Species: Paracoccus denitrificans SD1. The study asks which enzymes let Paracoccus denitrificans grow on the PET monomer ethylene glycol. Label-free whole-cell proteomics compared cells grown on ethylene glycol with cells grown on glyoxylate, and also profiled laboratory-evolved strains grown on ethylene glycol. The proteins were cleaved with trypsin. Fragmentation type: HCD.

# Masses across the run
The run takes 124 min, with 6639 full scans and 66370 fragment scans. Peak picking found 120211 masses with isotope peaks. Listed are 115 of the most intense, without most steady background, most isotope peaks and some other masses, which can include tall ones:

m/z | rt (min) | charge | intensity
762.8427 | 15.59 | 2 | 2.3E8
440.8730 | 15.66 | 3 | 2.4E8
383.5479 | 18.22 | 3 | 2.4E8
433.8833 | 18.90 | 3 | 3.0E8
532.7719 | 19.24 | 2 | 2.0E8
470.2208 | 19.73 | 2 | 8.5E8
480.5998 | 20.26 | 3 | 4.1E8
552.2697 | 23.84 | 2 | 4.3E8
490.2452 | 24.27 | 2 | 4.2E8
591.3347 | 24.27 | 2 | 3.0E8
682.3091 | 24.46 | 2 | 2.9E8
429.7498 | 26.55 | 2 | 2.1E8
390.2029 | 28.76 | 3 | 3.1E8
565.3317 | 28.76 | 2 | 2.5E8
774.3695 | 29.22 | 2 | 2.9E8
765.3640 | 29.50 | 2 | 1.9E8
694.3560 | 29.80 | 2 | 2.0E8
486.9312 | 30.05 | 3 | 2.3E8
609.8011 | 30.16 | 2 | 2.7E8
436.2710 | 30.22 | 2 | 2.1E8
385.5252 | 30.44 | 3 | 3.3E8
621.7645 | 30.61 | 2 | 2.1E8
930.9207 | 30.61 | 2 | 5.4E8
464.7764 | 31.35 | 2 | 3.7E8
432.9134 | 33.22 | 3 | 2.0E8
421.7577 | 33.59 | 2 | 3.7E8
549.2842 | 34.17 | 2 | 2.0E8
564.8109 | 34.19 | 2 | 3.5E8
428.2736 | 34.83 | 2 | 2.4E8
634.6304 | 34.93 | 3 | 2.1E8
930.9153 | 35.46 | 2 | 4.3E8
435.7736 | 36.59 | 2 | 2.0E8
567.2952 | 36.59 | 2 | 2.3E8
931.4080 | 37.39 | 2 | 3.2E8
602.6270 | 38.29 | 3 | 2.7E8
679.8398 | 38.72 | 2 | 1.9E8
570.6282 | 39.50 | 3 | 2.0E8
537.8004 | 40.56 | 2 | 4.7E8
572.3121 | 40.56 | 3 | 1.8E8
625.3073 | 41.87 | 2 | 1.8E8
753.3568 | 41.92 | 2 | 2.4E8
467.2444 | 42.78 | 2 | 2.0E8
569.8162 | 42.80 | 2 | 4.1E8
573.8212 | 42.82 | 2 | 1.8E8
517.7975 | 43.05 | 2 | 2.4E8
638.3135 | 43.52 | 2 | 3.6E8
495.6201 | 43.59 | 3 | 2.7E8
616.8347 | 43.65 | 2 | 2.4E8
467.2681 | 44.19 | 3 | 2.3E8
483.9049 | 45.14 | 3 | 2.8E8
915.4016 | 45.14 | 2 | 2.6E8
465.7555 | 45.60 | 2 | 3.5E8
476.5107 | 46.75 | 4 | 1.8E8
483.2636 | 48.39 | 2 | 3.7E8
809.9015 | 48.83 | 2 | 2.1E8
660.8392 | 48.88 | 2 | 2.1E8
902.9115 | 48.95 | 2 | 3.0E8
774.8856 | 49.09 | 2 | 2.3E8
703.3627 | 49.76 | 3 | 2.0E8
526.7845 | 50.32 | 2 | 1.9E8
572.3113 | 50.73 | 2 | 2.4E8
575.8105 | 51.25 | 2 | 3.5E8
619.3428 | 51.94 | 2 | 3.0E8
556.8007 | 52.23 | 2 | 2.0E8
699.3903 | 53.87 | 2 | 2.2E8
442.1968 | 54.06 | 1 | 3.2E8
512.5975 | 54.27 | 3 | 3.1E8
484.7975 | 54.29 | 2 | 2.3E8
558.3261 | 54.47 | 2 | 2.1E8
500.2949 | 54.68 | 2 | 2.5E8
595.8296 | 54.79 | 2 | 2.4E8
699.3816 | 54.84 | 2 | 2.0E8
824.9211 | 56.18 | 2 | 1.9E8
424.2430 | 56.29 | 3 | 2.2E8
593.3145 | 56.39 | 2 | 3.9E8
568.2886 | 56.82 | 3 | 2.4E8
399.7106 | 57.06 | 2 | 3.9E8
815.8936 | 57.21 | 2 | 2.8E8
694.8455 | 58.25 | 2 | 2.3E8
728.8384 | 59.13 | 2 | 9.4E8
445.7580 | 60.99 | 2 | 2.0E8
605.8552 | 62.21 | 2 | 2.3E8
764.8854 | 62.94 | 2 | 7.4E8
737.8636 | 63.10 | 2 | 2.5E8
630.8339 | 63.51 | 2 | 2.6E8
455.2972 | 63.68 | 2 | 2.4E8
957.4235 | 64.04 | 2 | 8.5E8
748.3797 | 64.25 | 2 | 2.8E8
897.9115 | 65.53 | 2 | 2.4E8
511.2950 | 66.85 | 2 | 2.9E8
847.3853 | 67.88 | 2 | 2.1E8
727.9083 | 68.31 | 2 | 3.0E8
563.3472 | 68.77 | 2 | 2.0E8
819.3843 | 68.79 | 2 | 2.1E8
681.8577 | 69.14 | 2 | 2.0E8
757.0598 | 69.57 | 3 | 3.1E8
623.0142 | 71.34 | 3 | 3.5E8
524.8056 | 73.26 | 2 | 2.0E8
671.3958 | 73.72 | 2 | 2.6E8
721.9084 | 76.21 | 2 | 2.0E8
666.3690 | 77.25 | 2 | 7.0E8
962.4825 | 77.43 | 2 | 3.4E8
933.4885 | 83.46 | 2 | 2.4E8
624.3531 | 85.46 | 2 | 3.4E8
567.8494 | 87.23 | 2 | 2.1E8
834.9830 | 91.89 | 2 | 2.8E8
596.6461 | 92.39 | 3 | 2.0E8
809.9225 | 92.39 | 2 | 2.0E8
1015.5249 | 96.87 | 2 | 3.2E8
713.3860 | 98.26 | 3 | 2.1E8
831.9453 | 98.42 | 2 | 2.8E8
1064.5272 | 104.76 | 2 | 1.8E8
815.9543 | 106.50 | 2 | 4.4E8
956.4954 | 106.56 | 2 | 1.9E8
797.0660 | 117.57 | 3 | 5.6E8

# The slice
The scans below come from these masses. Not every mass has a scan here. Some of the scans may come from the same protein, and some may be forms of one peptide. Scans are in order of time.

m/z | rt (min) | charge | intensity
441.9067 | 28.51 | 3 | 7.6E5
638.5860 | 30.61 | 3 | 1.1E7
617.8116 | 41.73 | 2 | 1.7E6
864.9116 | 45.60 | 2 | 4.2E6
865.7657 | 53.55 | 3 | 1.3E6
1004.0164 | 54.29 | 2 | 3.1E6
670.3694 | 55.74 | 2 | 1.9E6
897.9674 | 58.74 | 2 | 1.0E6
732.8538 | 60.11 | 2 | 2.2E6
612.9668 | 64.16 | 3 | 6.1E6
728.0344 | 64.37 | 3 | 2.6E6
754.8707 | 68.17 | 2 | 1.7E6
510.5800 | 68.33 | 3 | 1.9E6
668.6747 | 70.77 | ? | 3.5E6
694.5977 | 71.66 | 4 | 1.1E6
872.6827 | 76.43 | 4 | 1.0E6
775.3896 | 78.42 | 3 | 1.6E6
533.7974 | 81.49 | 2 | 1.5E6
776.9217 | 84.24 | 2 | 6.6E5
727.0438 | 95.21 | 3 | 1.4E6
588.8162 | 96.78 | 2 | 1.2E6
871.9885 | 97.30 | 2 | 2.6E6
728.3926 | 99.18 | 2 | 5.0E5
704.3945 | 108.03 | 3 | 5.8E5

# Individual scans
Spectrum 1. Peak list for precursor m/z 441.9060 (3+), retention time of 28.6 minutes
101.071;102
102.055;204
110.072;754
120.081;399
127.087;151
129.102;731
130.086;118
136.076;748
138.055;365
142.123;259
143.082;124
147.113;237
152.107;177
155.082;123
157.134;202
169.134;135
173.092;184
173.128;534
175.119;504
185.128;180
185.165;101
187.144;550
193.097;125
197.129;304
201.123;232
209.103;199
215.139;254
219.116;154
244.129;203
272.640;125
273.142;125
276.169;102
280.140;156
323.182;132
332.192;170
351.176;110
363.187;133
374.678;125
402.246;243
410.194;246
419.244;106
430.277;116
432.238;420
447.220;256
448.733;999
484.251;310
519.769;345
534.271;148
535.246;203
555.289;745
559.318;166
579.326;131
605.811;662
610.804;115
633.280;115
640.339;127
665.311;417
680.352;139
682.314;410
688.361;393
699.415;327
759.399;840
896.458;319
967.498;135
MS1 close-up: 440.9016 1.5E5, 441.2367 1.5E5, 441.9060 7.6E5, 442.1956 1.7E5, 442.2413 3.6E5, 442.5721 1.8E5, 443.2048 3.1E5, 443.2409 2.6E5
First choice: LTAAAHAEEALAR
Reliability: high, 99%
Protein: (Glutamate--ammonia-ligase) adenylyltransferase (Pden_2167, A1B415)
What each peak is: 175.119 (y1) | 430.277 (y4) | 559.318 (y5) | 688.361 (y6) | 759.399 (y7) | 896.458 (y8) | 448.733 (y8^2) | 967.498 (y9) | 484.251 (y9^2) | 519.769 (y10^2) | 555.289 (y11^2) | 605.811 (y12^2) | 215.139 (b2) | 197.129 (b2-18) | 187.144 (a2) | 143.082 (AA internal) | 155.082 (TA-18 internal) | 157.134 (AL-28 internal) | 173.092 (TA internal) | 185.128 (AL internal) | 209.103 (AH internal) | 244.129 (TAA internal) | 280.140 (AAH internal) | 351.176 (AAAH internal) | 102.055 (immonium E) | 110.072 (immonium H)

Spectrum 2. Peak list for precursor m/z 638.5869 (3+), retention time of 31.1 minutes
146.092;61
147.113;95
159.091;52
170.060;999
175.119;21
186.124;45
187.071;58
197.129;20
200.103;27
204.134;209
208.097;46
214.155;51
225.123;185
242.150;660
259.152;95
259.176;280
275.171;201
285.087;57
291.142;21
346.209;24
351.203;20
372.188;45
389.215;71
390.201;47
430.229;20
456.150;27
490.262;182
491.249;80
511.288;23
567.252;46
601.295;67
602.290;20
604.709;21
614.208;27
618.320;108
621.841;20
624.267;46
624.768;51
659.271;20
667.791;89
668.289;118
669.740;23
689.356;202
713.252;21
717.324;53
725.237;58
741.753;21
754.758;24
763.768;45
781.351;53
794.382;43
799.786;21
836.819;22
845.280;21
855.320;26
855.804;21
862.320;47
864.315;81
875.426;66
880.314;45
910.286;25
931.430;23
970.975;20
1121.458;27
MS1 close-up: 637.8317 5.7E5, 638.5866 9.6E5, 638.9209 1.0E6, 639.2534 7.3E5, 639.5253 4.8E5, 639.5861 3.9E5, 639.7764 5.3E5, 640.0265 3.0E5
First choice: unknown

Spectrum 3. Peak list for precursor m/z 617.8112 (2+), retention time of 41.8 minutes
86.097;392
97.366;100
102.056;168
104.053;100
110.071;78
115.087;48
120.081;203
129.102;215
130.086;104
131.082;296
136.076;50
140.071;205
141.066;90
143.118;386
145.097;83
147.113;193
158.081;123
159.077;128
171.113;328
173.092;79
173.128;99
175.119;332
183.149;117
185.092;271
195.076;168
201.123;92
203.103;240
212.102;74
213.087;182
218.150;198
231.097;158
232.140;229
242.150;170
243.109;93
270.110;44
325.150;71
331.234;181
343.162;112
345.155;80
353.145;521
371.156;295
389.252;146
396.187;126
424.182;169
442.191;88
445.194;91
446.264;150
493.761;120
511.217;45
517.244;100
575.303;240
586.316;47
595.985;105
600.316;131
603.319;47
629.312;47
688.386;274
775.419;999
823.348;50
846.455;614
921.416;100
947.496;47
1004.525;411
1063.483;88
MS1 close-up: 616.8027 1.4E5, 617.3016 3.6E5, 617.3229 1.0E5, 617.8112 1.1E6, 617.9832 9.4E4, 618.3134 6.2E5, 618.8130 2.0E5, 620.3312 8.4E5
First choice: ETGTASLEDLAK
Reliability: high, 99%
Protein: (Glutamate--ammonia-ligase) adenylyltransferase (Pden_2167, A1B415)
What each peak is: 147.113 (y1) | 218.150 (y2) | 331.234 (y3) | 446.264 (y4) | 575.303 (y5) | 688.386 (y6) | 775.419 (y7) | 846.455 (y8) | 947.496 (y9) | 1004.525 (y10) | 231.097 (b2) | 129.102 (y1-18) | 130.086 (y1-17) | 201.123 (y2-17) | 493.761 (y10-18^2) | 213.087 (b2-18) | 270.110 (b3-18) | 371.156 (b4-18) | 442.191 (b5-18) | 102.056 (a1) | 203.103 (a2) | 131.082 (TG-28 internal) | 141.066 (TG-18 internal) | 145.097 (TA-28 internal) | 159.077 (TG internal) | 173.092 (TA internal) | 445.194 (SLED internal) | 86.097 (immonium L/I)
Probable second peptide in the scan: AVAAGM(+15.99)NPMDLK [z=2] - 171.113 (b2) | 242.150 (b3) | 517.244 (b6) | 603.319 (y5) | 921.416 (y8) | 1063.483 (y10)

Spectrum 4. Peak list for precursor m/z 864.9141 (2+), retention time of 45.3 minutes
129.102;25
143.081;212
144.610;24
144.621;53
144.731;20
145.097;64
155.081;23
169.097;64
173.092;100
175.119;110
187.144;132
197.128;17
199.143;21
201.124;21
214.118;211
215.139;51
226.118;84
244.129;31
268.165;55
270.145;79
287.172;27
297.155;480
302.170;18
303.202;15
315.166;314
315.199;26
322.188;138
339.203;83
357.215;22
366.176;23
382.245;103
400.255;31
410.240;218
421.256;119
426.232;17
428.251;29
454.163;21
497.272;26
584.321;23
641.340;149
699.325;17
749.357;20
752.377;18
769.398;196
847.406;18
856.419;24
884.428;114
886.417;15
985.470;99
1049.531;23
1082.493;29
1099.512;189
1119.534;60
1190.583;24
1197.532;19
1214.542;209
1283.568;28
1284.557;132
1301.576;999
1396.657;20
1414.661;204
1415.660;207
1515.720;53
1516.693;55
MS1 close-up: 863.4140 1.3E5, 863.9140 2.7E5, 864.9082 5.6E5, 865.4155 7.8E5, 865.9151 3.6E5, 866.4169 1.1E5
First choice: AAATISDNTDQGYVFR
Reliability: high, 99%
Protein: (Glutamate--ammonia-ligase) adenylyltransferase (Pden_2167, A1B415)
What each peak is: 175.119 (y1) | 322.188 (y2) | 421.256 (y3) | 584.321 (y4) | 641.340 (y5) | 769.398 (y6) | 884.428 (y7) | 985.470 (y8) | 1099.512 (y9) | 1214.542 (y10) | 1301.576 (y11) | 1414.661 (y12) | 1515.720 (y13) | 143.081 (b2) | 214.118 (b3) | 315.166 (b4) | 428.251 (b5) | 752.377 (y6-17) | 1082.493 (y9-17) | 1283.568 (y11-18) | 1284.557 (y11-17) | 1396.657 (y12-18) | 699.325 (y12-17^2) | 749.357 (y13-18^2) | 297.155 (b4-18) | 410.240 (b5-18) | 497.272 (b6-18) | 287.172 (a4) | 400.255 (a5) | 145.097 (AT-28 internal) | 155.081 (AT-18 internal) | 173.092 (AT internal) | 187.144 (TI-28 internal) | 197.128 (TI-18 internal) | 201.124 (IS internal) | 215.139 (TI internal) | 226.118 (AAT-18 internal) | 244.129 (AAT internal) | 302.170 (TIS internal) | 357.215 (AATI internal) | 1415.660 (y12 M+1)

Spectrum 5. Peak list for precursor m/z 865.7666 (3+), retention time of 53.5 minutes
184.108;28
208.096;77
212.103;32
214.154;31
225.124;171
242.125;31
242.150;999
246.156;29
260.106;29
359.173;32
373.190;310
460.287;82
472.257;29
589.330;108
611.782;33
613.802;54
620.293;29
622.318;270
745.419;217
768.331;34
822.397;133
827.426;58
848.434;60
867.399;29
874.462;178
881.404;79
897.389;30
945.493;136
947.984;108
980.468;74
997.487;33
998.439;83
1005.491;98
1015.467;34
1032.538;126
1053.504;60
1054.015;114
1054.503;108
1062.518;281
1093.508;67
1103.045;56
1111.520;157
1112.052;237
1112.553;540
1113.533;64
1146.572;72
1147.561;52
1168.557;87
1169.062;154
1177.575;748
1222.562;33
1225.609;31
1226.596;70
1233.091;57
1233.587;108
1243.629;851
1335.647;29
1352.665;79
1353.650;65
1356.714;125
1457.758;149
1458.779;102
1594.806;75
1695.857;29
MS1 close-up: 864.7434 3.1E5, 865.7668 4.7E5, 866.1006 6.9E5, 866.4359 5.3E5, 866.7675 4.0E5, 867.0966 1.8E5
First choice: IQMVNDAQTHTLPNSAEGVETIAR
Reliability: high, 99%
Protein: (Glutamate--ammonia-ligase) adenylyltransferase (Pden_2167, A1B415)
What each peak is: 246.156 (y2) | 460.287 (y4) | 589.330 (y5) | 745.419 (y7) | 874.462 (y8) | 945.493 (y9) | 1032.538 (y10) | 1146.572 (y11) | 1243.629 (y12) | 622.318 (y12^2) | 1356.714 (y13) | 1457.758 (y14) | 1594.806 (y15) | 1695.857 (y16) | 848.434 (y16^2) | 947.984 (y18^2) | 1005.491 (y19^2) | 1062.518 (y20^2) | 1112.052 (y21^2) | 1177.575 (y22^2) | 242.150 (b2) | 373.190 (b3) | 472.257 (b4) | 620.293 (b11^2) | 1352.665 (b12) | 1225.609 (y12-18) | 1226.596 (y12-17) | 613.802 (y12-17^2) | 1053.504 (y20-18^2) | 1054.015 (y20-17^2) | 1103.045 (y21-18^2) | 1168.557 (y22-18^2) | 1169.062 (y22-17^2) | 1233.091 (y23-17^2) | 225.124 (b2-17) | 1222.562 (b11-17) | 611.782 (b11-17^2) | 1335.647 (b12-17) | 214.154 (a2) | 184.108 (PN-28 internal) | 212.103 (PN internal) | 260.106 (QM internal) | 359.173 (QMV internal) | 1112.553 (y21^2 M+1) | 1233.587 (y23-17^2 M+1)

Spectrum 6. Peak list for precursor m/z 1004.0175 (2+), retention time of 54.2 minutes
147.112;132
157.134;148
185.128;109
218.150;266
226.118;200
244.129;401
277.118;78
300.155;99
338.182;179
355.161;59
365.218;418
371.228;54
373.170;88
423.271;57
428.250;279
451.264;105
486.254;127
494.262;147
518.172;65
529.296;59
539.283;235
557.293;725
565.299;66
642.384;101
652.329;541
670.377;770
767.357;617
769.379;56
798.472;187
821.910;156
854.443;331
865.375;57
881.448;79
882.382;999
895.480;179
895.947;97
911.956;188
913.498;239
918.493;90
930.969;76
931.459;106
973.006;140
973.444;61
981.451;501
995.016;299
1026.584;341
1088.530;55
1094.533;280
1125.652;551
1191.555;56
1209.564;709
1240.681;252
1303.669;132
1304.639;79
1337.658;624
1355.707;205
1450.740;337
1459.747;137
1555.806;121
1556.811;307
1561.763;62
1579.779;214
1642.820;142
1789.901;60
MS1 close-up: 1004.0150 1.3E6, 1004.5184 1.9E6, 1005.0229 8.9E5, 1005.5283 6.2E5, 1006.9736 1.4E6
First choice: no peptide assigned

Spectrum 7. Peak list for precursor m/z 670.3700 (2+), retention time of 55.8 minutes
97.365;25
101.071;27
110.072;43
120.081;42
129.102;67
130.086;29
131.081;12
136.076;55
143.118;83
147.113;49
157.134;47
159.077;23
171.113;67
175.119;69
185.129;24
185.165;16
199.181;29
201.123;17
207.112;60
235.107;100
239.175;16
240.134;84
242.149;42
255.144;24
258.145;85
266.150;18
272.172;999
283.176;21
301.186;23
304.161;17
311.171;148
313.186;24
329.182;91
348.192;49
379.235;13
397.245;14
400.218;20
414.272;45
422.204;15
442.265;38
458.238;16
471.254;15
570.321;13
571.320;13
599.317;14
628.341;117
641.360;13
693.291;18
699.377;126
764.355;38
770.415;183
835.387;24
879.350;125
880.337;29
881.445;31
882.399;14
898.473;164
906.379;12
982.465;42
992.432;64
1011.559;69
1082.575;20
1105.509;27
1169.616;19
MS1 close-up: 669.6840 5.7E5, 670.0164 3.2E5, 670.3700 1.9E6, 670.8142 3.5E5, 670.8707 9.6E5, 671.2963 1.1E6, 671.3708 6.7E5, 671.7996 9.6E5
First choice: GLSALQAAGIADPR
Reliability: high, 99%
Protein: (Glutamate--ammonia-ligase) adenylyltransferase (Pden_2167, A1B415)
What each peak is: 175.119 (y1) | 272.172 (y2) | 458.238 (y4) | 571.320 (y5) | 628.341 (y6) | 699.377 (y7) | 770.415 (y8) | 898.473 (y9) | 1011.559 (y10) | 1169.616 (y12) | 171.113 (b2) | 258.145 (b3) | 329.182 (b4) | 442.265 (b5) | 570.321 (b6) | 641.360 (b7) | 255.144 (y2-17) | 881.445 (y9-17) | 240.134 (b3-18) | 311.171 (b4-18) | 143.118 (a2) | 301.186 (a4) | 414.272 (a5) | 131.081 (SA-28 internal) | 157.134 (AL-28 internal) | 159.077 (SA internal) | 185.129 (AL internal) | 201.123 (LS internal) | 242.149 (LQ internal) | 313.186 (ALQ internal) | 400.218 (SALQ internal) | 101.071 (immonium Q)

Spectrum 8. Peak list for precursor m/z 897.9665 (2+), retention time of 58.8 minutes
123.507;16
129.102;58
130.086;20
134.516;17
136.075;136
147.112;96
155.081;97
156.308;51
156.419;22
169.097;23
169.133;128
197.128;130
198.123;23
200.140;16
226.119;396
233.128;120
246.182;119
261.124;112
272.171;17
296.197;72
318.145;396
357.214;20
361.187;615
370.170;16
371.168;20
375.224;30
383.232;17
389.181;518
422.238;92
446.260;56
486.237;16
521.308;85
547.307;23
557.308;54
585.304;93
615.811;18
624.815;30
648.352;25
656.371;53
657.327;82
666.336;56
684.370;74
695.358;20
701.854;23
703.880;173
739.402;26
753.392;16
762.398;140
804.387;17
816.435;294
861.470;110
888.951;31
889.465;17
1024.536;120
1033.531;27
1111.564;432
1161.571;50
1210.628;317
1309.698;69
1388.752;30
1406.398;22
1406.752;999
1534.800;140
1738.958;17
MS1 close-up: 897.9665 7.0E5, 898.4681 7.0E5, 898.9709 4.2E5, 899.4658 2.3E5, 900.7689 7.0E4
First choice: YPGAPVVSYVNTTAEVK
Reliability: high, 99%
Protein: Quinolinate synthase (nadA, A1BAF2)
What each peak is: 147.112 (y1) | 246.182 (y2) | 375.224 (y3) | 446.260 (y4) | 547.307 (y5) | 648.352 (y6) | 762.398 (y7) | 861.470 (y8) | 1024.536 (y9) | 1111.564 (y10) | 1210.628 (y11) | 1309.698 (y12) | 1406.752 (y13) | 703.880 (y13^2) | 739.402 (y14^2) | 1534.800 (y15) | 816.435 (y16^2) | 261.124 (b2) | 318.145 (b3) | 389.181 (b4) | 486.237 (b5) | 585.304 (b6) | 684.370 (b7) | 1033.531 (b10) | 129.102 (y1-18) | 130.086 (y1-17) | 357.214 (y3-18) | 422.238 (y8-18^2) | 1388.752 (y13-18) | 695.358 (y13-17^2) | 371.168 (b4-18) | 753.392 (b8-18) | 233.128 (a2) | 361.187 (a4) | 557.308 (a6) | 888.951 (parent-18^2) | 889.465 (parent-17^2) | 155.081 (PG internal) | 169.097 (AP internal) | 169.133 (PV-28 internal) | 197.128 (PV internal) | 226.119 (PGA internal) | 296.197 (PVV internal) | 521.308 (PGAPVV internal) | 136.075 (immonium Y)

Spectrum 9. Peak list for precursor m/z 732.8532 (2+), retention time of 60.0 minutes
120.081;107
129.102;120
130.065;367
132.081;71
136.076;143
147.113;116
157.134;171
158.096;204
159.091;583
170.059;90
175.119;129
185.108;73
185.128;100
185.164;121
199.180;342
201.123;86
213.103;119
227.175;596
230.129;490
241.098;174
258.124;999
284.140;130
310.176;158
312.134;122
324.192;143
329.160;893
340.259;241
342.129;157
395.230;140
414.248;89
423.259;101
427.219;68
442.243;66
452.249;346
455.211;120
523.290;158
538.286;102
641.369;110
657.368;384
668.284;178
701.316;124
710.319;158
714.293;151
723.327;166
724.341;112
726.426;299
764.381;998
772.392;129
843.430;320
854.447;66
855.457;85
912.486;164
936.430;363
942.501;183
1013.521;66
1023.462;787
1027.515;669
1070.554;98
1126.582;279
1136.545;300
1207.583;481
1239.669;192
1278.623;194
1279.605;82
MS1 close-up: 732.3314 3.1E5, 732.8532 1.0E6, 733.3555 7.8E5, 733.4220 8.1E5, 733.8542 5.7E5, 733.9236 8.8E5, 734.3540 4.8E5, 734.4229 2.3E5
First choice: WAALSGDPEDIYK
Reliability: high, 99%
Protein: Urocanate hydratase (hutU, A1AZY3)
What each peak is: 147.113 (y1) | 310.176 (y2) | 423.259 (y3) | 538.286 (y4) | 764.381 (y6) | 936.430 (y8) | 1023.462 (y9) | 1136.545 (y10) | 1207.583 (y11) | 1278.623 (y12) | 258.124 (b2) | 329.160 (b3) | 442.243 (b4) | 129.102 (y1-18) | 230.129 (a2) | 414.248 (a4) | 724.341 (parent-17^2) | 157.134 (AL-28 internal) | 185.128 (AL internal) | 201.123 (LS internal) | 342.129 (DPE internal) | 455.211 (PEDI internal) | 136.076 (immonium Y) | 159.091 (immonium W)

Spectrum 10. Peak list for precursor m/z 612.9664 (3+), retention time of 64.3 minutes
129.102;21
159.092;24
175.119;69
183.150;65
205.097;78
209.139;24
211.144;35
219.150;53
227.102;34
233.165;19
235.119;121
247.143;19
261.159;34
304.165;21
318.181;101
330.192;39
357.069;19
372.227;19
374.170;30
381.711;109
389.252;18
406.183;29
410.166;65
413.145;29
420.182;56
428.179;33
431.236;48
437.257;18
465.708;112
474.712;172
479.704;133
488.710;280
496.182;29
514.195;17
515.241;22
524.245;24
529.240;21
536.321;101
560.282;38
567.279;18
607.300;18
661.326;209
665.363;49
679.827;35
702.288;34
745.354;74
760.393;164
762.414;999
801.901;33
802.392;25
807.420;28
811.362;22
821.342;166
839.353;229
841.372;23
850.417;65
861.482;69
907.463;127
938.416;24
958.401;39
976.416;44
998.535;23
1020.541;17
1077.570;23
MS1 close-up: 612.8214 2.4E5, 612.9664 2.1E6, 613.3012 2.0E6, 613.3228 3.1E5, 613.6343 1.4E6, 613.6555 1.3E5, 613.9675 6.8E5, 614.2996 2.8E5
First choice: none found
Several fragments fit a peptide of similar m/z: FGLFVTEAGQR [z=2] - 175.119 (y1) | 205.097 (b2) | 318.181 (b3) | 431.236 (y4) | 560.282 (y5) | 661.326 (y6) | 665.363 (b6) | 760.393 (y7) | 907.463 (y8) | 1020.541 (y9) | 1077.570 (y10)

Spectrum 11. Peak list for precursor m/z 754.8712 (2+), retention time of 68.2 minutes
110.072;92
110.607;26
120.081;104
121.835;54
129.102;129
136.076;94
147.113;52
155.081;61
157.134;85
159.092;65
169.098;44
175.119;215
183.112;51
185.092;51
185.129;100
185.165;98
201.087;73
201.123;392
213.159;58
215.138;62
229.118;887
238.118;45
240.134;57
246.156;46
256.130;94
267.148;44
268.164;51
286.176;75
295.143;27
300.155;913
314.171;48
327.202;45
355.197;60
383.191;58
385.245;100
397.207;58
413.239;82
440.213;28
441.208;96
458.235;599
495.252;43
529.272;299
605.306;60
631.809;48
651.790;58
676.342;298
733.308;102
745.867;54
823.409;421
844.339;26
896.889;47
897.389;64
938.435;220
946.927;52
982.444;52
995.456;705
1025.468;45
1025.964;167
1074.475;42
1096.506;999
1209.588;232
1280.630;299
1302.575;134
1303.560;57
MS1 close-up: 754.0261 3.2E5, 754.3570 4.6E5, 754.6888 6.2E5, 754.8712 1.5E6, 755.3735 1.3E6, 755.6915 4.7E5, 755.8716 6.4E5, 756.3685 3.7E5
First choice: VEALTGDFFAPGER
Reliability: high, 99%
Protein: (Glutamate--ammonia-ligase) adenylyltransferase (Pden_2167, A1B415)
What each peak is: 175.119 (y1) | 458.235 (y4) | 529.272 (y5) | 676.342 (y6) | 823.409 (y7) | 938.435 (y8) | 995.456 (y9) | 1096.506 (y10) | 1209.588 (y11) | 1280.630 (y12) | 229.118 (b2) | 300.155 (b3) | 413.239 (b4) | 441.208 (y4-17) | 631.809 (y12-18^2) | 201.123 (a2) | 385.245 (a4) | 745.867 (parent-18^2) | 155.081 (PG internal) | 157.134 (AL-28 internal) | 169.098 (AP internal) | 185.129 (AL internal) | 201.087 (EA internal) | 215.138 (LT internal) | 267.148 (FF-28 internal) | 268.164 (ALT-18 internal) | 286.176 (ALT internal) | 295.143 (FF internal) | 314.171 (EAL internal) | 120.081 (immonium F)

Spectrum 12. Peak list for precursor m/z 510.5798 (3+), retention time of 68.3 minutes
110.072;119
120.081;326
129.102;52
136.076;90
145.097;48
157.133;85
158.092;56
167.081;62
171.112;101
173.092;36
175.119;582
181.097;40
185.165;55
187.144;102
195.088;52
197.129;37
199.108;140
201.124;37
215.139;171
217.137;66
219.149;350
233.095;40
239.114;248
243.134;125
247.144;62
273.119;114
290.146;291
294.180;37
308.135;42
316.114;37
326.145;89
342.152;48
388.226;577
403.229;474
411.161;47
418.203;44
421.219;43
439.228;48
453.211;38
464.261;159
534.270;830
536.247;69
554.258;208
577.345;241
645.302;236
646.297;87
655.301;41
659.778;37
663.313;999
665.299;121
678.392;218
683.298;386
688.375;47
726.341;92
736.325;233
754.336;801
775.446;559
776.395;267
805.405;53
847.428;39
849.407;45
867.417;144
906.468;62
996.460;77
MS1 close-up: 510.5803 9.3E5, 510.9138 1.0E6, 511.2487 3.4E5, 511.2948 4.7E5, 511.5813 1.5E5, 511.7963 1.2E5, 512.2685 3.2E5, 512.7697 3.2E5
First choice: THSLDEALEMIDR
Reliability: high, 99%
Protein: Urocanate hydratase (hutU, A1AZY3)
What each peak is: 175.119 (y1) | 290.146 (y2) | 403.229 (y3) | 534.270 (y4) | 663.313 (y5) | 776.395 (y6) | 847.428 (y7) | 239.114 (b2) | 326.145 (b3) | 439.228 (b4) | 554.258 (b5) | 683.298 (b6) | 342.152 (b6^2) | 754.336 (b7) | 867.417 (b8) | 996.460 (b9) | 158.092 (y1-17) | 273.119 (y2-17) | 645.302 (y5-18) | 308.135 (b3-18) | 421.219 (b4-18) | 536.247 (b5-18) | 736.325 (b7-18) | 849.407 (b8-18) | 655.301 (a6) | 726.341 (a7) | 201.124 (SL internal) | 215.139 (LE-28 internal) | 243.134 (LE internal) | 316.114 (DEA internal) | 453.211 (HSLD internal) | 110.072 (immonium H)
Probable second peptide in the scan: FVPTIFAAR [z=2] - 247.144 (b2) | 464.261 (y4) | 577.345 (y5) | 678.392 (y6) | 775.446 (y7)

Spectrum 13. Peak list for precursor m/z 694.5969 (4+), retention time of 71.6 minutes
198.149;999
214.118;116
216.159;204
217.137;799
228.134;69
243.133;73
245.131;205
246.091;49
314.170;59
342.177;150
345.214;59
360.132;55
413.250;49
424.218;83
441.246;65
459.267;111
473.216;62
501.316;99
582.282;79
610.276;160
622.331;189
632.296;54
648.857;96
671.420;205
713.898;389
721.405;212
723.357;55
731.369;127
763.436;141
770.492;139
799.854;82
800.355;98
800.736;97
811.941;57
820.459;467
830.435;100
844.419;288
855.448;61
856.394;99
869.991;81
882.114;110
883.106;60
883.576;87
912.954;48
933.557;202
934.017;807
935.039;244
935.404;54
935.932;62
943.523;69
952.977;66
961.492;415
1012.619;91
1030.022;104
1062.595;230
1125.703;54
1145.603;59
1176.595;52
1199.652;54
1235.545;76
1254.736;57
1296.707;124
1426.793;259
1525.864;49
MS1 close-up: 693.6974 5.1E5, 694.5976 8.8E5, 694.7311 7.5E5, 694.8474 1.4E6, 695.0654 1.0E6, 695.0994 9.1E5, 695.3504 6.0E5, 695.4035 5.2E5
First choice: MLMNNLHPDVAENPHELVVYGGIGR
Reliability: high, 99%
Protein: Urocanate hydratase (hutU, A1AZY3)
What each peak is: 459.267 (y5) | 622.331 (y6) | 721.405 (y7) | 820.459 (y8) | 933.557 (y9) | 1062.595 (y10) | 1199.652 (y11) | 1296.707 (y12) | 648.857 (y12^2) | 855.448 (y16^2) | 912.954 (y17^2) | 961.492 (y18^2) | 1030.022 (y19^2) | 800.736 (y22^3) | 844.419 (y23^3) | 882.114 (y24^3) | 245.131 (b2) | 952.977 (y18-17^2) | 610.276 (b11-17^2) | 217.137 (a2) | 228.134 (NL internal) | 246.091 (MN internal) | 342.177 (NNL internal) | 360.132 (MNN internal) | 473.216 (LMNN internal)
Probable second peptide in the scan: LEAMLVVAEAEGR [z=2] - 243.133 (b2) | 314.170 (b3) | 632.296 (y6) | 731.369 (y7) | 830.435 (y8) | 943.523 (y9) | 1145.603 (y11)

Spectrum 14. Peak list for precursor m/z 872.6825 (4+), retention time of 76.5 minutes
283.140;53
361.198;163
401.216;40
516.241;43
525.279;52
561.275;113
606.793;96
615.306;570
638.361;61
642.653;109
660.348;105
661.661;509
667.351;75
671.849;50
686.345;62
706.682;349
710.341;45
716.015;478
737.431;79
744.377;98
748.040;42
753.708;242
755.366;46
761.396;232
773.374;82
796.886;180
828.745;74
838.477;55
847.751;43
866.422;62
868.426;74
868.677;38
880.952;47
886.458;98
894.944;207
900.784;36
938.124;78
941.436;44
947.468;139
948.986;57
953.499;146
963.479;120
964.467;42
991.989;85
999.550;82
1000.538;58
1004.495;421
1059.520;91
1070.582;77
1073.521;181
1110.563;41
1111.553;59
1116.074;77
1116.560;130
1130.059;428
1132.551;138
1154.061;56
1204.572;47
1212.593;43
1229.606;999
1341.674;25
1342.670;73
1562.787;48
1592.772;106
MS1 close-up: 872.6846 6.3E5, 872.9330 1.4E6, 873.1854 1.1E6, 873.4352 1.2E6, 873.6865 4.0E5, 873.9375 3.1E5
First choice: GVRPDIVTDQTSAHDPVHGYLPQGWTVAEWR
Reliability: high, 99%
Protein: Urocanate hydratase (hutU, A1AZY3)
What each peak is: 361.198 (y2) | 561.275 (y4) | 660.348 (y5) | 761.396 (y6) | 947.468 (y7) | 1004.495 (y8) | 1132.551 (y9) | 1229.606 (y10) | 615.306 (y10^2) | 671.849 (y11^2) | 1562.787 (y13) | 525.279 (b5) | 638.361 (b6) | 737.431 (b7) | 838.477 (b8) | 953.499 (b9) | 1592.772 (b15) | 796.886 (b15^2) | 894.944 (b17^2) | 963.479 (b18^2) | 642.653 (b18^3) | 991.989 (b19^2) | 661.661 (b19^3) | 1073.521 (b20^2) | 716.015 (b20^3) | 1130.059 (b21^2) | 753.708 (b21^3) | 828.745 (b23^3) | 847.751 (b24^3) | 1212.593 (y10-17) | 606.793 (y10-17^2) | 773.374 (y13-17^2) | 868.426 (parent-17^4) | 283.140 (PQG internal) | 868.677 (parent-17^4 M+1)

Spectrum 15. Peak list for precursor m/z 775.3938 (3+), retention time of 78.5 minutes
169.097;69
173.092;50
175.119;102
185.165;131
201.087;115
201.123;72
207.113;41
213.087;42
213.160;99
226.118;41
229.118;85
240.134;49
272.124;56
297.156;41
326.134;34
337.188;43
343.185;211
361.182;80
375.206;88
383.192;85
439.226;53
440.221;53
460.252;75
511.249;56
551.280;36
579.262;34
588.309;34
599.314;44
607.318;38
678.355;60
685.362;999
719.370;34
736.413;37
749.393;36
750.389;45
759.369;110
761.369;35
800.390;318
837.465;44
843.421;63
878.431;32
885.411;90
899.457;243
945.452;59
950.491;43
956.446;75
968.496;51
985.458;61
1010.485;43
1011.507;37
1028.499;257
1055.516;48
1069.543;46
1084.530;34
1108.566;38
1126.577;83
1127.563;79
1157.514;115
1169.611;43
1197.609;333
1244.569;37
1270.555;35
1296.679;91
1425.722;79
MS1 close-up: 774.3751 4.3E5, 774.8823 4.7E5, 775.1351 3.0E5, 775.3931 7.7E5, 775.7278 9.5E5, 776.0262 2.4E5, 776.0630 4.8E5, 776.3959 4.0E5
First choice: VLWSLHTMTGAVEVDPQVADR
Reliability: high, 99%
Protein: Quinolinate synthase (nadA, A1BAF2)
What each peak is: 175.119 (y1) | 361.182 (y3) | 460.252 (y4) | 588.309 (y5) | 685.362 (y6) | 343.185 (y6^2) | 800.390 (y7) | 899.457 (y8) | 1028.499 (y9) | 1127.563 (y10) | 213.160 (b2) | 736.413 (b6) | 837.465 (b7) | 968.496 (b8) | 1069.543 (b9) | 1126.577 (b10) | 1197.609 (b11) | 599.314 (b11^2) | 1296.679 (b12) | 1425.722 (b13) | 1010.485 (y9-18) | 950.491 (b8-18) | 1108.566 (b10-18) | 185.165 (a2) | 1169.611 (a11) | 201.123 (SL internal) | 213.087 (DP internal) | 226.118 (PQ internal) | 229.118 (VE internal)
Probable second peptide in the scan: AEAPAAPAQAAAPAPAPVADLSPDWPEGTPMK [z=4] - 201.087 (b2) | 272.124 (b3) | 375.206 (y3) | 511.249 (b6) | 759.369 (y7) | 878.431 (b10) | 945.452 (y8) | 1244.569 (y11)

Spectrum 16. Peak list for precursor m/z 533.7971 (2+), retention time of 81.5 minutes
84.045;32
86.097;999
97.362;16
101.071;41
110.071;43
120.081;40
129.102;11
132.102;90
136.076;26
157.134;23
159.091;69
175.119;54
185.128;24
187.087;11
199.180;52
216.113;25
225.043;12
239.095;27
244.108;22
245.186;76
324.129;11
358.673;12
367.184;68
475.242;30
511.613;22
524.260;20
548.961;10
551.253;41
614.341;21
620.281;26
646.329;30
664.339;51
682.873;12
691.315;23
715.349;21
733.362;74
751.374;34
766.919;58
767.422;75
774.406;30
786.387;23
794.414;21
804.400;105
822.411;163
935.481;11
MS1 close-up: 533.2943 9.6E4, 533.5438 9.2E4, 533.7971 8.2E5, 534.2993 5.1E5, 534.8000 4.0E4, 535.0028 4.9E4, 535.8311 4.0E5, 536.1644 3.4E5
First choice: EHGLNLSAIL
Reliability: high, 99%
Protein: Urocanate hydratase (hutU, A1AZY3)
What each peak is: 132.102 (y1) | 245.186 (y2) | 324.129 (b3) | 551.253 (b5) | 664.339 (b6) | 751.374 (b7) | 822.411 (b8) | 935.481 (b9) | 646.329 (b6-18) | 733.362 (b7-18) | 367.184 (b7-18^2) | 804.400 (b8-18) | 794.414 (a8) | 157.134 (AI-28 internal) | 185.128 (AI internal) | 84.045 (immonium E-18) | 86.097 (immonium L/I) | 110.071 (immonium H)

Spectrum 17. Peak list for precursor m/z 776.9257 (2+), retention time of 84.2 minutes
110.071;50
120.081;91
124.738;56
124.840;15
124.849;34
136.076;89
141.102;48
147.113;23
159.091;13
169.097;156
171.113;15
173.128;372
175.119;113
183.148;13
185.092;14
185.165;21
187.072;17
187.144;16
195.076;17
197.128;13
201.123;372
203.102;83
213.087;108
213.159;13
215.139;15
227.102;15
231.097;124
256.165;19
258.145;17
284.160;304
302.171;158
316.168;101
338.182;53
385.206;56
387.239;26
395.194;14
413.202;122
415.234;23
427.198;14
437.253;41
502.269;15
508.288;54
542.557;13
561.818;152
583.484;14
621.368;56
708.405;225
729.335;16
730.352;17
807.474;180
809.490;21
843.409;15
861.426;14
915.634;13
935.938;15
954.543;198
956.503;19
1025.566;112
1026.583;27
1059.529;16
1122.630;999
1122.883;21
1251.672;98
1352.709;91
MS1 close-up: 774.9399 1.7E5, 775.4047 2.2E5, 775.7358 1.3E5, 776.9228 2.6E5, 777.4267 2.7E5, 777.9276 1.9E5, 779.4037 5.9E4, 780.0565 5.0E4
First choice: SLTEPAFVSLAVYR
Reliability: fairly high, 90%
Protein: Serine acetyltransferase (Pden_1293, A1B1K4)
What each peak is: 175.119 (y1) | 338.182 (y2) | 437.253 (y3) | 508.288 (y4) | 621.368 (y5) | 708.405 (y6) | 807.474 (y7) | 954.543 (y8) | 1025.566 (y9) | 1122.630 (y10) | 561.818 (y10^2) | 1251.672 (y11) | 1352.709 (y12) | 201.123 (b2) | 302.171 (b3) | 284.160 (b3-18) | 413.202 (b4-18) | 173.128 (a2) | 141.102 (PA-28 internal) | 169.097 (PA internal) | 171.113 (AV internal) | 187.144 (LT-28 internal) | 197.128 (LT-18 internal) | 203.102 (TE-28 internal) | 213.087 (TE-18 internal) | 215.139 (LT internal) | 227.102 (EP internal) | 231.097 (TE internal) | 316.168 (PAF internal) | 415.234 (PAFV internal) | 502.269 (PAFVS internal) | 120.081 (immonium F) | 136.076 (immonium Y)

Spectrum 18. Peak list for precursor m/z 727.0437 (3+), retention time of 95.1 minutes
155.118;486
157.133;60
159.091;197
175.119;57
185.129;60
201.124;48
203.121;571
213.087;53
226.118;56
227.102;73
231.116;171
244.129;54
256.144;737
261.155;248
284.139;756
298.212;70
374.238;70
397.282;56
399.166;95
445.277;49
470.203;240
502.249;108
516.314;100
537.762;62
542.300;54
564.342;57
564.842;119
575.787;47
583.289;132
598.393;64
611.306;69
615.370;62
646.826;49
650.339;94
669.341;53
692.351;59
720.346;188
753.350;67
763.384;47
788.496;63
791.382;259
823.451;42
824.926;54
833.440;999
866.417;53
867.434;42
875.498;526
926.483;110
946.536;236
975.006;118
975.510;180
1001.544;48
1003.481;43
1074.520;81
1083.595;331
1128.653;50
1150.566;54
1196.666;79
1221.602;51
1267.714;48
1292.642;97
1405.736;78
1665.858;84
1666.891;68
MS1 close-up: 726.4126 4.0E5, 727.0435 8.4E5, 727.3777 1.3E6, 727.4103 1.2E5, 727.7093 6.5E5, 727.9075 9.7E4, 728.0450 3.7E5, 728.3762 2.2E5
First choice: VMPWPDWAIHAPYVAAINK
Reliability: high, 99%
Protein: Quinolinate synthase (nadA, A1BAF2)
What each peak is: 261.155 (y2) | 374.238 (y3) | 445.277 (y4) | 516.314 (y5) | 875.498 (y8) | 946.536 (y9) | 1083.595 (y10) | 542.300 (y10^2) | 1196.666 (y11) | 1267.714 (y12) | 1665.858 (y15) | 833.440 (y15^2) | 926.483 (y16^2) | 975.006 (y17^2) | 650.339 (y17^3) | 231.116 (b2) | 611.306 (b5) | 244.129 (y2-17) | 824.926 (y15-17^2) | 203.121 (a2) | 157.133 (AI-28 internal) | 185.129 (AI internal) | 213.087 (PD internal) | 256.144 (PW-28 internal) | 284.139 (PW internal) | 399.166 (WPD internal) | 470.203 (PDWA internal) | 583.289 (PDWAI internal) | 720.346 (PDWAIH internal) | 159.091 (immonium W) | 975.510 (y17^2 M+1)

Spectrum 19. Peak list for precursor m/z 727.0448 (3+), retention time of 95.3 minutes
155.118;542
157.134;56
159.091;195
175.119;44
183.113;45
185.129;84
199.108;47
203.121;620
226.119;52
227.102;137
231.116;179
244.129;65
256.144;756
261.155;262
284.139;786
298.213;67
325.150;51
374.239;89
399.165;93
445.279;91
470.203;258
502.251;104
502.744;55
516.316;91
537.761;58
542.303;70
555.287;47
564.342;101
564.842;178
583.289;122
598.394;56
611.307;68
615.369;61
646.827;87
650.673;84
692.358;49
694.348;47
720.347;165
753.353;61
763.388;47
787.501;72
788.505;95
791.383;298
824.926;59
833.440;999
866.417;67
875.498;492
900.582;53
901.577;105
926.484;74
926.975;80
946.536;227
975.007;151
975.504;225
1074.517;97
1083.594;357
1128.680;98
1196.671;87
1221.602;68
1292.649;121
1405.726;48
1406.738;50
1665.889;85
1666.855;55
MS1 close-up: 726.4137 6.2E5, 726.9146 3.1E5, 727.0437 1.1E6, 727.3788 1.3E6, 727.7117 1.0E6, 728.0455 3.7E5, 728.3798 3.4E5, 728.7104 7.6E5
Same precursor as scan 18 and at about the same time. Shared peaks include that scan's y9, y10, y10^2, y11, y15, y15^2, y16^2 and y17^2.
First choice: VMPWPDWAIHAPYVAAINK
Reliability: high, 99%
Protein: Quinolinate synthase (nadA, A1BAF2)
What each peak is: 261.155 (y2) | 374.239 (y3) | 445.279 (y4) | 516.316 (y5) | 875.498 (y8) | 946.536 (y9) | 1083.594 (y10) | 542.303 (y10^2) | 1196.671 (y11) | 1665.889 (y15) | 833.440 (y15^2) | 926.484 (y16^2) | 975.007 (y17^2) | 231.116 (b2) | 611.307 (b5) | 244.129 (y2-17) | 824.926 (y15-17^2) | 203.121 (a2) | 157.134 (AI-28 internal) | 185.129 (AI internal) | 256.144 (PW-28 internal) | 284.139 (PW internal) | 399.165 (WPD internal) | 470.203 (PDWA internal) | 583.289 (PDWAI internal) | 720.347 (PDWAIH internal) | 159.091 (immonium W) | 975.504 (y17^2 M+1)

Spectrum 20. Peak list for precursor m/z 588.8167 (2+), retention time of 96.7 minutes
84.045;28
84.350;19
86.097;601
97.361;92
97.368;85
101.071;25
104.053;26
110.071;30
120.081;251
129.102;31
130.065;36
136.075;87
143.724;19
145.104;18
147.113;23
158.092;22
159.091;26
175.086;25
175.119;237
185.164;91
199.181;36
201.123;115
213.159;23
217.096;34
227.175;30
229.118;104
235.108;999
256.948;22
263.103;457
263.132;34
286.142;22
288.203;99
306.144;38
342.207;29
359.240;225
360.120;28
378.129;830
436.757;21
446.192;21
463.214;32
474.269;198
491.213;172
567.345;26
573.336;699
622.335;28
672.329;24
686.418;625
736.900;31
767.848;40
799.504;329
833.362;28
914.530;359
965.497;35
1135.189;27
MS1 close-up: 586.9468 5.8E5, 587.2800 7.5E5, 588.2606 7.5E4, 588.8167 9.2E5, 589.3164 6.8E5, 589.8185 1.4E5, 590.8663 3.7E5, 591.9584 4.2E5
First choice: DFDLIVDALR
Reliability: high, 99%
Protein: Urocanate hydratase (hutU, A1AZY3)
What each peak is: 175.119 (y1) | 288.203 (y2) | 359.240 (y3) | 474.269 (y4) | 573.336 (y5) | 686.418 (y6) | 799.504 (y7) | 914.530 (y8) | 263.103 (b2) | 378.129 (b3) | 491.213 (b4) | 158.092 (y1-17) | 360.120 (b3-18) | 235.108 (a2) | 185.164 (IV-28 internal) | 199.181 (LI-28 internal) | 201.123 (DL-28 internal) | 213.159 (IV internal) | 227.175 (LI internal) | 229.118 (DL internal) | 286.142 (VDA internal) | 86.097 (immonium L/I) | 120.081 (immonium F)

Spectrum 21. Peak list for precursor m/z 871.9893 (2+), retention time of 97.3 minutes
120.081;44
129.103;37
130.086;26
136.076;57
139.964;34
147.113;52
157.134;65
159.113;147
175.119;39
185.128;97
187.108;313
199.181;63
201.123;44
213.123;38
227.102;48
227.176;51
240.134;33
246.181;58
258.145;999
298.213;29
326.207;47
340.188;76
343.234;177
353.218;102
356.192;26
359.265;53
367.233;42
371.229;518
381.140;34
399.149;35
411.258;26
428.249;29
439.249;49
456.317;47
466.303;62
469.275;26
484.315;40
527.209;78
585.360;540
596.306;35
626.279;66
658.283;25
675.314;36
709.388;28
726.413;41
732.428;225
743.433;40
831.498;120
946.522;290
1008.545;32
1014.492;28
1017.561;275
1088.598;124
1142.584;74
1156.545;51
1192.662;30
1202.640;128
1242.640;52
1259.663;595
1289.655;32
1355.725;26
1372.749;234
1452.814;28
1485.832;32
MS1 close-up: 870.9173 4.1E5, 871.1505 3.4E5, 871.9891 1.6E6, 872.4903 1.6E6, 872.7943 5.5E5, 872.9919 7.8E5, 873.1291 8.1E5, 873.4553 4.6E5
First choice: SVALIGNAADVFPELVK
Reliability: high, 99%
Protein: Urocanate hydratase (hutU, A1AZY3)
What each peak is: 147.113 (y1) | 246.181 (y2) | 359.265 (y3) | 585.360 (y5) | 732.428 (y6) | 831.498 (y7) | 946.522 (y8) | 1017.561 (y9) | 1088.598 (y10) | 1202.640 (y11) | 1259.663 (y12) | 1372.749 (y13) | 1485.832 (y14) | 187.108 (b2) | 258.145 (b3) | 371.229 (b4) | 484.315 (b5) | 726.413 (b8) | 129.103 (y1-18) | 130.086 (y1-17) | 1242.640 (y12-17) | 1355.725 (y13-17) | 240.134 (b3-18) | 353.218 (b4-18) | 466.303 (b5-18) | 709.388 (b8-17) | 159.113 (a2) | 343.234 (a4) | 456.317 (a5) | 157.134 (AL-28 internal) | 185.128 (AL internal) | 199.181 (LI-28 internal) | 227.102 (PE internal) | 227.176 (LI internal) | 298.213 (ALI internal) | 340.188 (PEL internal) | 356.192 (IGNA internal) | 120.081 (immonium F)

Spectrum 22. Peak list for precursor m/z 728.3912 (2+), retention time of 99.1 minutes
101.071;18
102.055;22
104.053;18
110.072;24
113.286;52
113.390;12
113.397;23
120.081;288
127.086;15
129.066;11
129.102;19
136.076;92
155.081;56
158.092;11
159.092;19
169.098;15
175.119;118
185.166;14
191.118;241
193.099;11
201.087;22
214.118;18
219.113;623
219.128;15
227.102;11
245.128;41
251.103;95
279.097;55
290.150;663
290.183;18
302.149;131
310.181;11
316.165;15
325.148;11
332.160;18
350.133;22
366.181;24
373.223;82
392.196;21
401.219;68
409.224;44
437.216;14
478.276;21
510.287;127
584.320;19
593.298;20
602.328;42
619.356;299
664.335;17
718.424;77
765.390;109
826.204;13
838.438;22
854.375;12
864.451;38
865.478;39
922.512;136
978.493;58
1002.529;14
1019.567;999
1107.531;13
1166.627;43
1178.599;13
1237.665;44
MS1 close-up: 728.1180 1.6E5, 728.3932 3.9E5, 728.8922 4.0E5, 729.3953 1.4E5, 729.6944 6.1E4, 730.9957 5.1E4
First choice: AFAFPGFVPAYIR
Reliability: high, 99%
Protein: Urocanate hydratase (hutU, A1AZY3)
What each peak is: 175.119 (y1) | 619.356 (y5) | 718.424 (y6) | 922.512 (y8) | 1019.567 (y9) | 510.287 (y9^2) | 1166.627 (y10) | 1237.665 (y11) | 219.113 (b2) | 290.150 (b3) | 437.216 (b4) | 158.092 (y1-17) | 602.328 (y5-17) | 191.118 (a2) | 409.224 (a4) | 127.086 (PG-28 internal) | 155.081 (PG internal) | 169.098 (PA internal) | 245.128 (FP internal) | 302.149 (FPG internal) | 316.165 (AFP internal) | 332.160 (PAY internal) | 366.181 (FAF internal) | 401.219 (PGFV internal) | 120.081 (immonium F) | 136.076 (immonium Y)

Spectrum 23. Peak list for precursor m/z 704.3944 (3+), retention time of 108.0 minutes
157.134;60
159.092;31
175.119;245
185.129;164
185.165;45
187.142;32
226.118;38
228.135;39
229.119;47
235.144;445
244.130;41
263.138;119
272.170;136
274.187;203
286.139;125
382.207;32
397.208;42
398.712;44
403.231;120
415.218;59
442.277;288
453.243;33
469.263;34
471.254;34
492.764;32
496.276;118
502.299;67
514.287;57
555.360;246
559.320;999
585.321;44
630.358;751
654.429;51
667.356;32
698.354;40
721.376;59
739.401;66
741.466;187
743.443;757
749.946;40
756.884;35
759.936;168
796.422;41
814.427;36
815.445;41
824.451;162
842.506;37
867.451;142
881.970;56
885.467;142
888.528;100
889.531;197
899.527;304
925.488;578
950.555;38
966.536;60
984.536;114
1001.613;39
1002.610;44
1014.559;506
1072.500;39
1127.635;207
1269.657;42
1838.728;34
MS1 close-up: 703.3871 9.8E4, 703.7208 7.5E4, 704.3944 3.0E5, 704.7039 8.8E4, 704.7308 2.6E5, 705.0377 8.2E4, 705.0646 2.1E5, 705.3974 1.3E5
First choice: LAETVATAGAVIDGVLAGVEVR
Reliability: high, 99%
Protein: (Glutamate--ammonia-ligase) adenylyltransferase (Pden_2167, A1B415)
What each peak is: 175.119 (y1) | 274.187 (y2) | 403.231 (y3) | 502.299 (y4) | 559.320 (y5) | 630.358 (y6) | 743.443 (y7) | 842.506 (y8) | 899.527 (y9) | 1014.559 (y10) | 1127.635 (y11) | 185.129 (b2) | 415.218 (b4) | 514.287 (b5) | 585.321 (b6) | 814.427 (b9) | 885.467 (b10) | 984.536 (b11) | 1269.657 (b14) | 397.208 (b4-18) | 496.276 (b5-18) | 739.401 (b8-18) | 796.422 (b9-18) | 867.451 (b10-18) | 966.536 (b11-18) | 157.134 (a2) | 226.118 (ATA-18 internal) | 228.135 (GAV internal) | 229.119 (ID internal) | 244.130 (ATA internal) | 286.139 (IDG internal)

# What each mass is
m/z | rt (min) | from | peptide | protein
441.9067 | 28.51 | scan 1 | LTAAAHAEEALAR | (Glutamate--ammonia-ligase) adenylyltransferase (A1B415)
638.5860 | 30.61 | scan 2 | not assigned | -
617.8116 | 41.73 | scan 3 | ETGTASLEDLAK | (Glutamate--ammonia-ligase) adenylyltransferase (A1B415)
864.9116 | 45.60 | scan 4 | AAATISDNTDQGYVFR | (Glutamate--ammonia-ligase) adenylyltransferase (A1B415)
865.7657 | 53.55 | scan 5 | IQMVNDAQTHTLPNSAEGVETIAR | (Glutamate--ammonia-ligase) adenylyltransferase (A1B415)
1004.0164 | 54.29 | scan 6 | not assigned | -
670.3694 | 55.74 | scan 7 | GLSALQAAGIADPR | (Glutamate--ammonia-ligase) adenylyltransferase (A1B415)
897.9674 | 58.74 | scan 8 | YPGAPVVSYVNTTAEVK | nadA
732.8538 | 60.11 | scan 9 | WAALSGDPEDIYK | hutU
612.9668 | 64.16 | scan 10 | not assigned | -
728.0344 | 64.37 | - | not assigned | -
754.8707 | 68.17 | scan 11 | VEALTGDFFAPGER | (Glutamate--ammonia-ligase) adenylyltransferase (A1B415)
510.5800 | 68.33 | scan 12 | THSLDEALEMIDR | hutU
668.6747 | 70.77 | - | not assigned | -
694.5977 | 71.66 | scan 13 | MLMNNLHPDVAENPHELVVYGGIGR | hutU
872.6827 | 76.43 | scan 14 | GVRPDIVTDQTSAHDPVHGYLPQGWTVAEWR | hutU
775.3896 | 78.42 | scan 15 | VLWSLHTMTGAVEVDPQVADR | nadA
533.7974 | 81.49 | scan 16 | EHGLNLSAIL | hutU
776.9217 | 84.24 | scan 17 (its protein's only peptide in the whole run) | SLTEPAFVSLAVYR | Serine acetyltransferase (A1B1K4) (rests on one peptide)
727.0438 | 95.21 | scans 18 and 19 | VMPWPDWAIHAPYVAAINK | nadA
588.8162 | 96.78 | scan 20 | DFDLIVDALR | hutU
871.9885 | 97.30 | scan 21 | SVALIGNAADVFPELVK | hutU
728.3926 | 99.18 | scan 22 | AFAFPGFVPAYIR | hutU
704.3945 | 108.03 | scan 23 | LAETVATAGAVIDGVLAGVEVR | (Glutamate--ammonia-ligase) adenylyltransferase (A1B415)

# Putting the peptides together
- Scans 1, 3, 4, 5, 7, 11 and 23: 7 peptides of (Glutamate--ammonia-ligase) adenylyltransferase (Pden_2167, A1B415). These scans cover residues 19-32, 200-215, 381-404, 425-438, 481-493, 897-908 and 910-931 of its 933 residues.
- Scans 8, 15, 18 and 19: 3 peptides of Quinolinate synthase (nadA, A1BAF2). These scans cover residues 37-55, 148-164 and 313-333 of its 350 residues.
- Scans 9, 12, 13, 14, 16, 20, 21 and 22: 8 peptides of Urocanate hydratase (hutU, A1AZY3). These scans cover residues 32-56, 63-72, 215-227, 236-252, 254-284, 338-350, 362-374 and 545-554 of its 554 residues.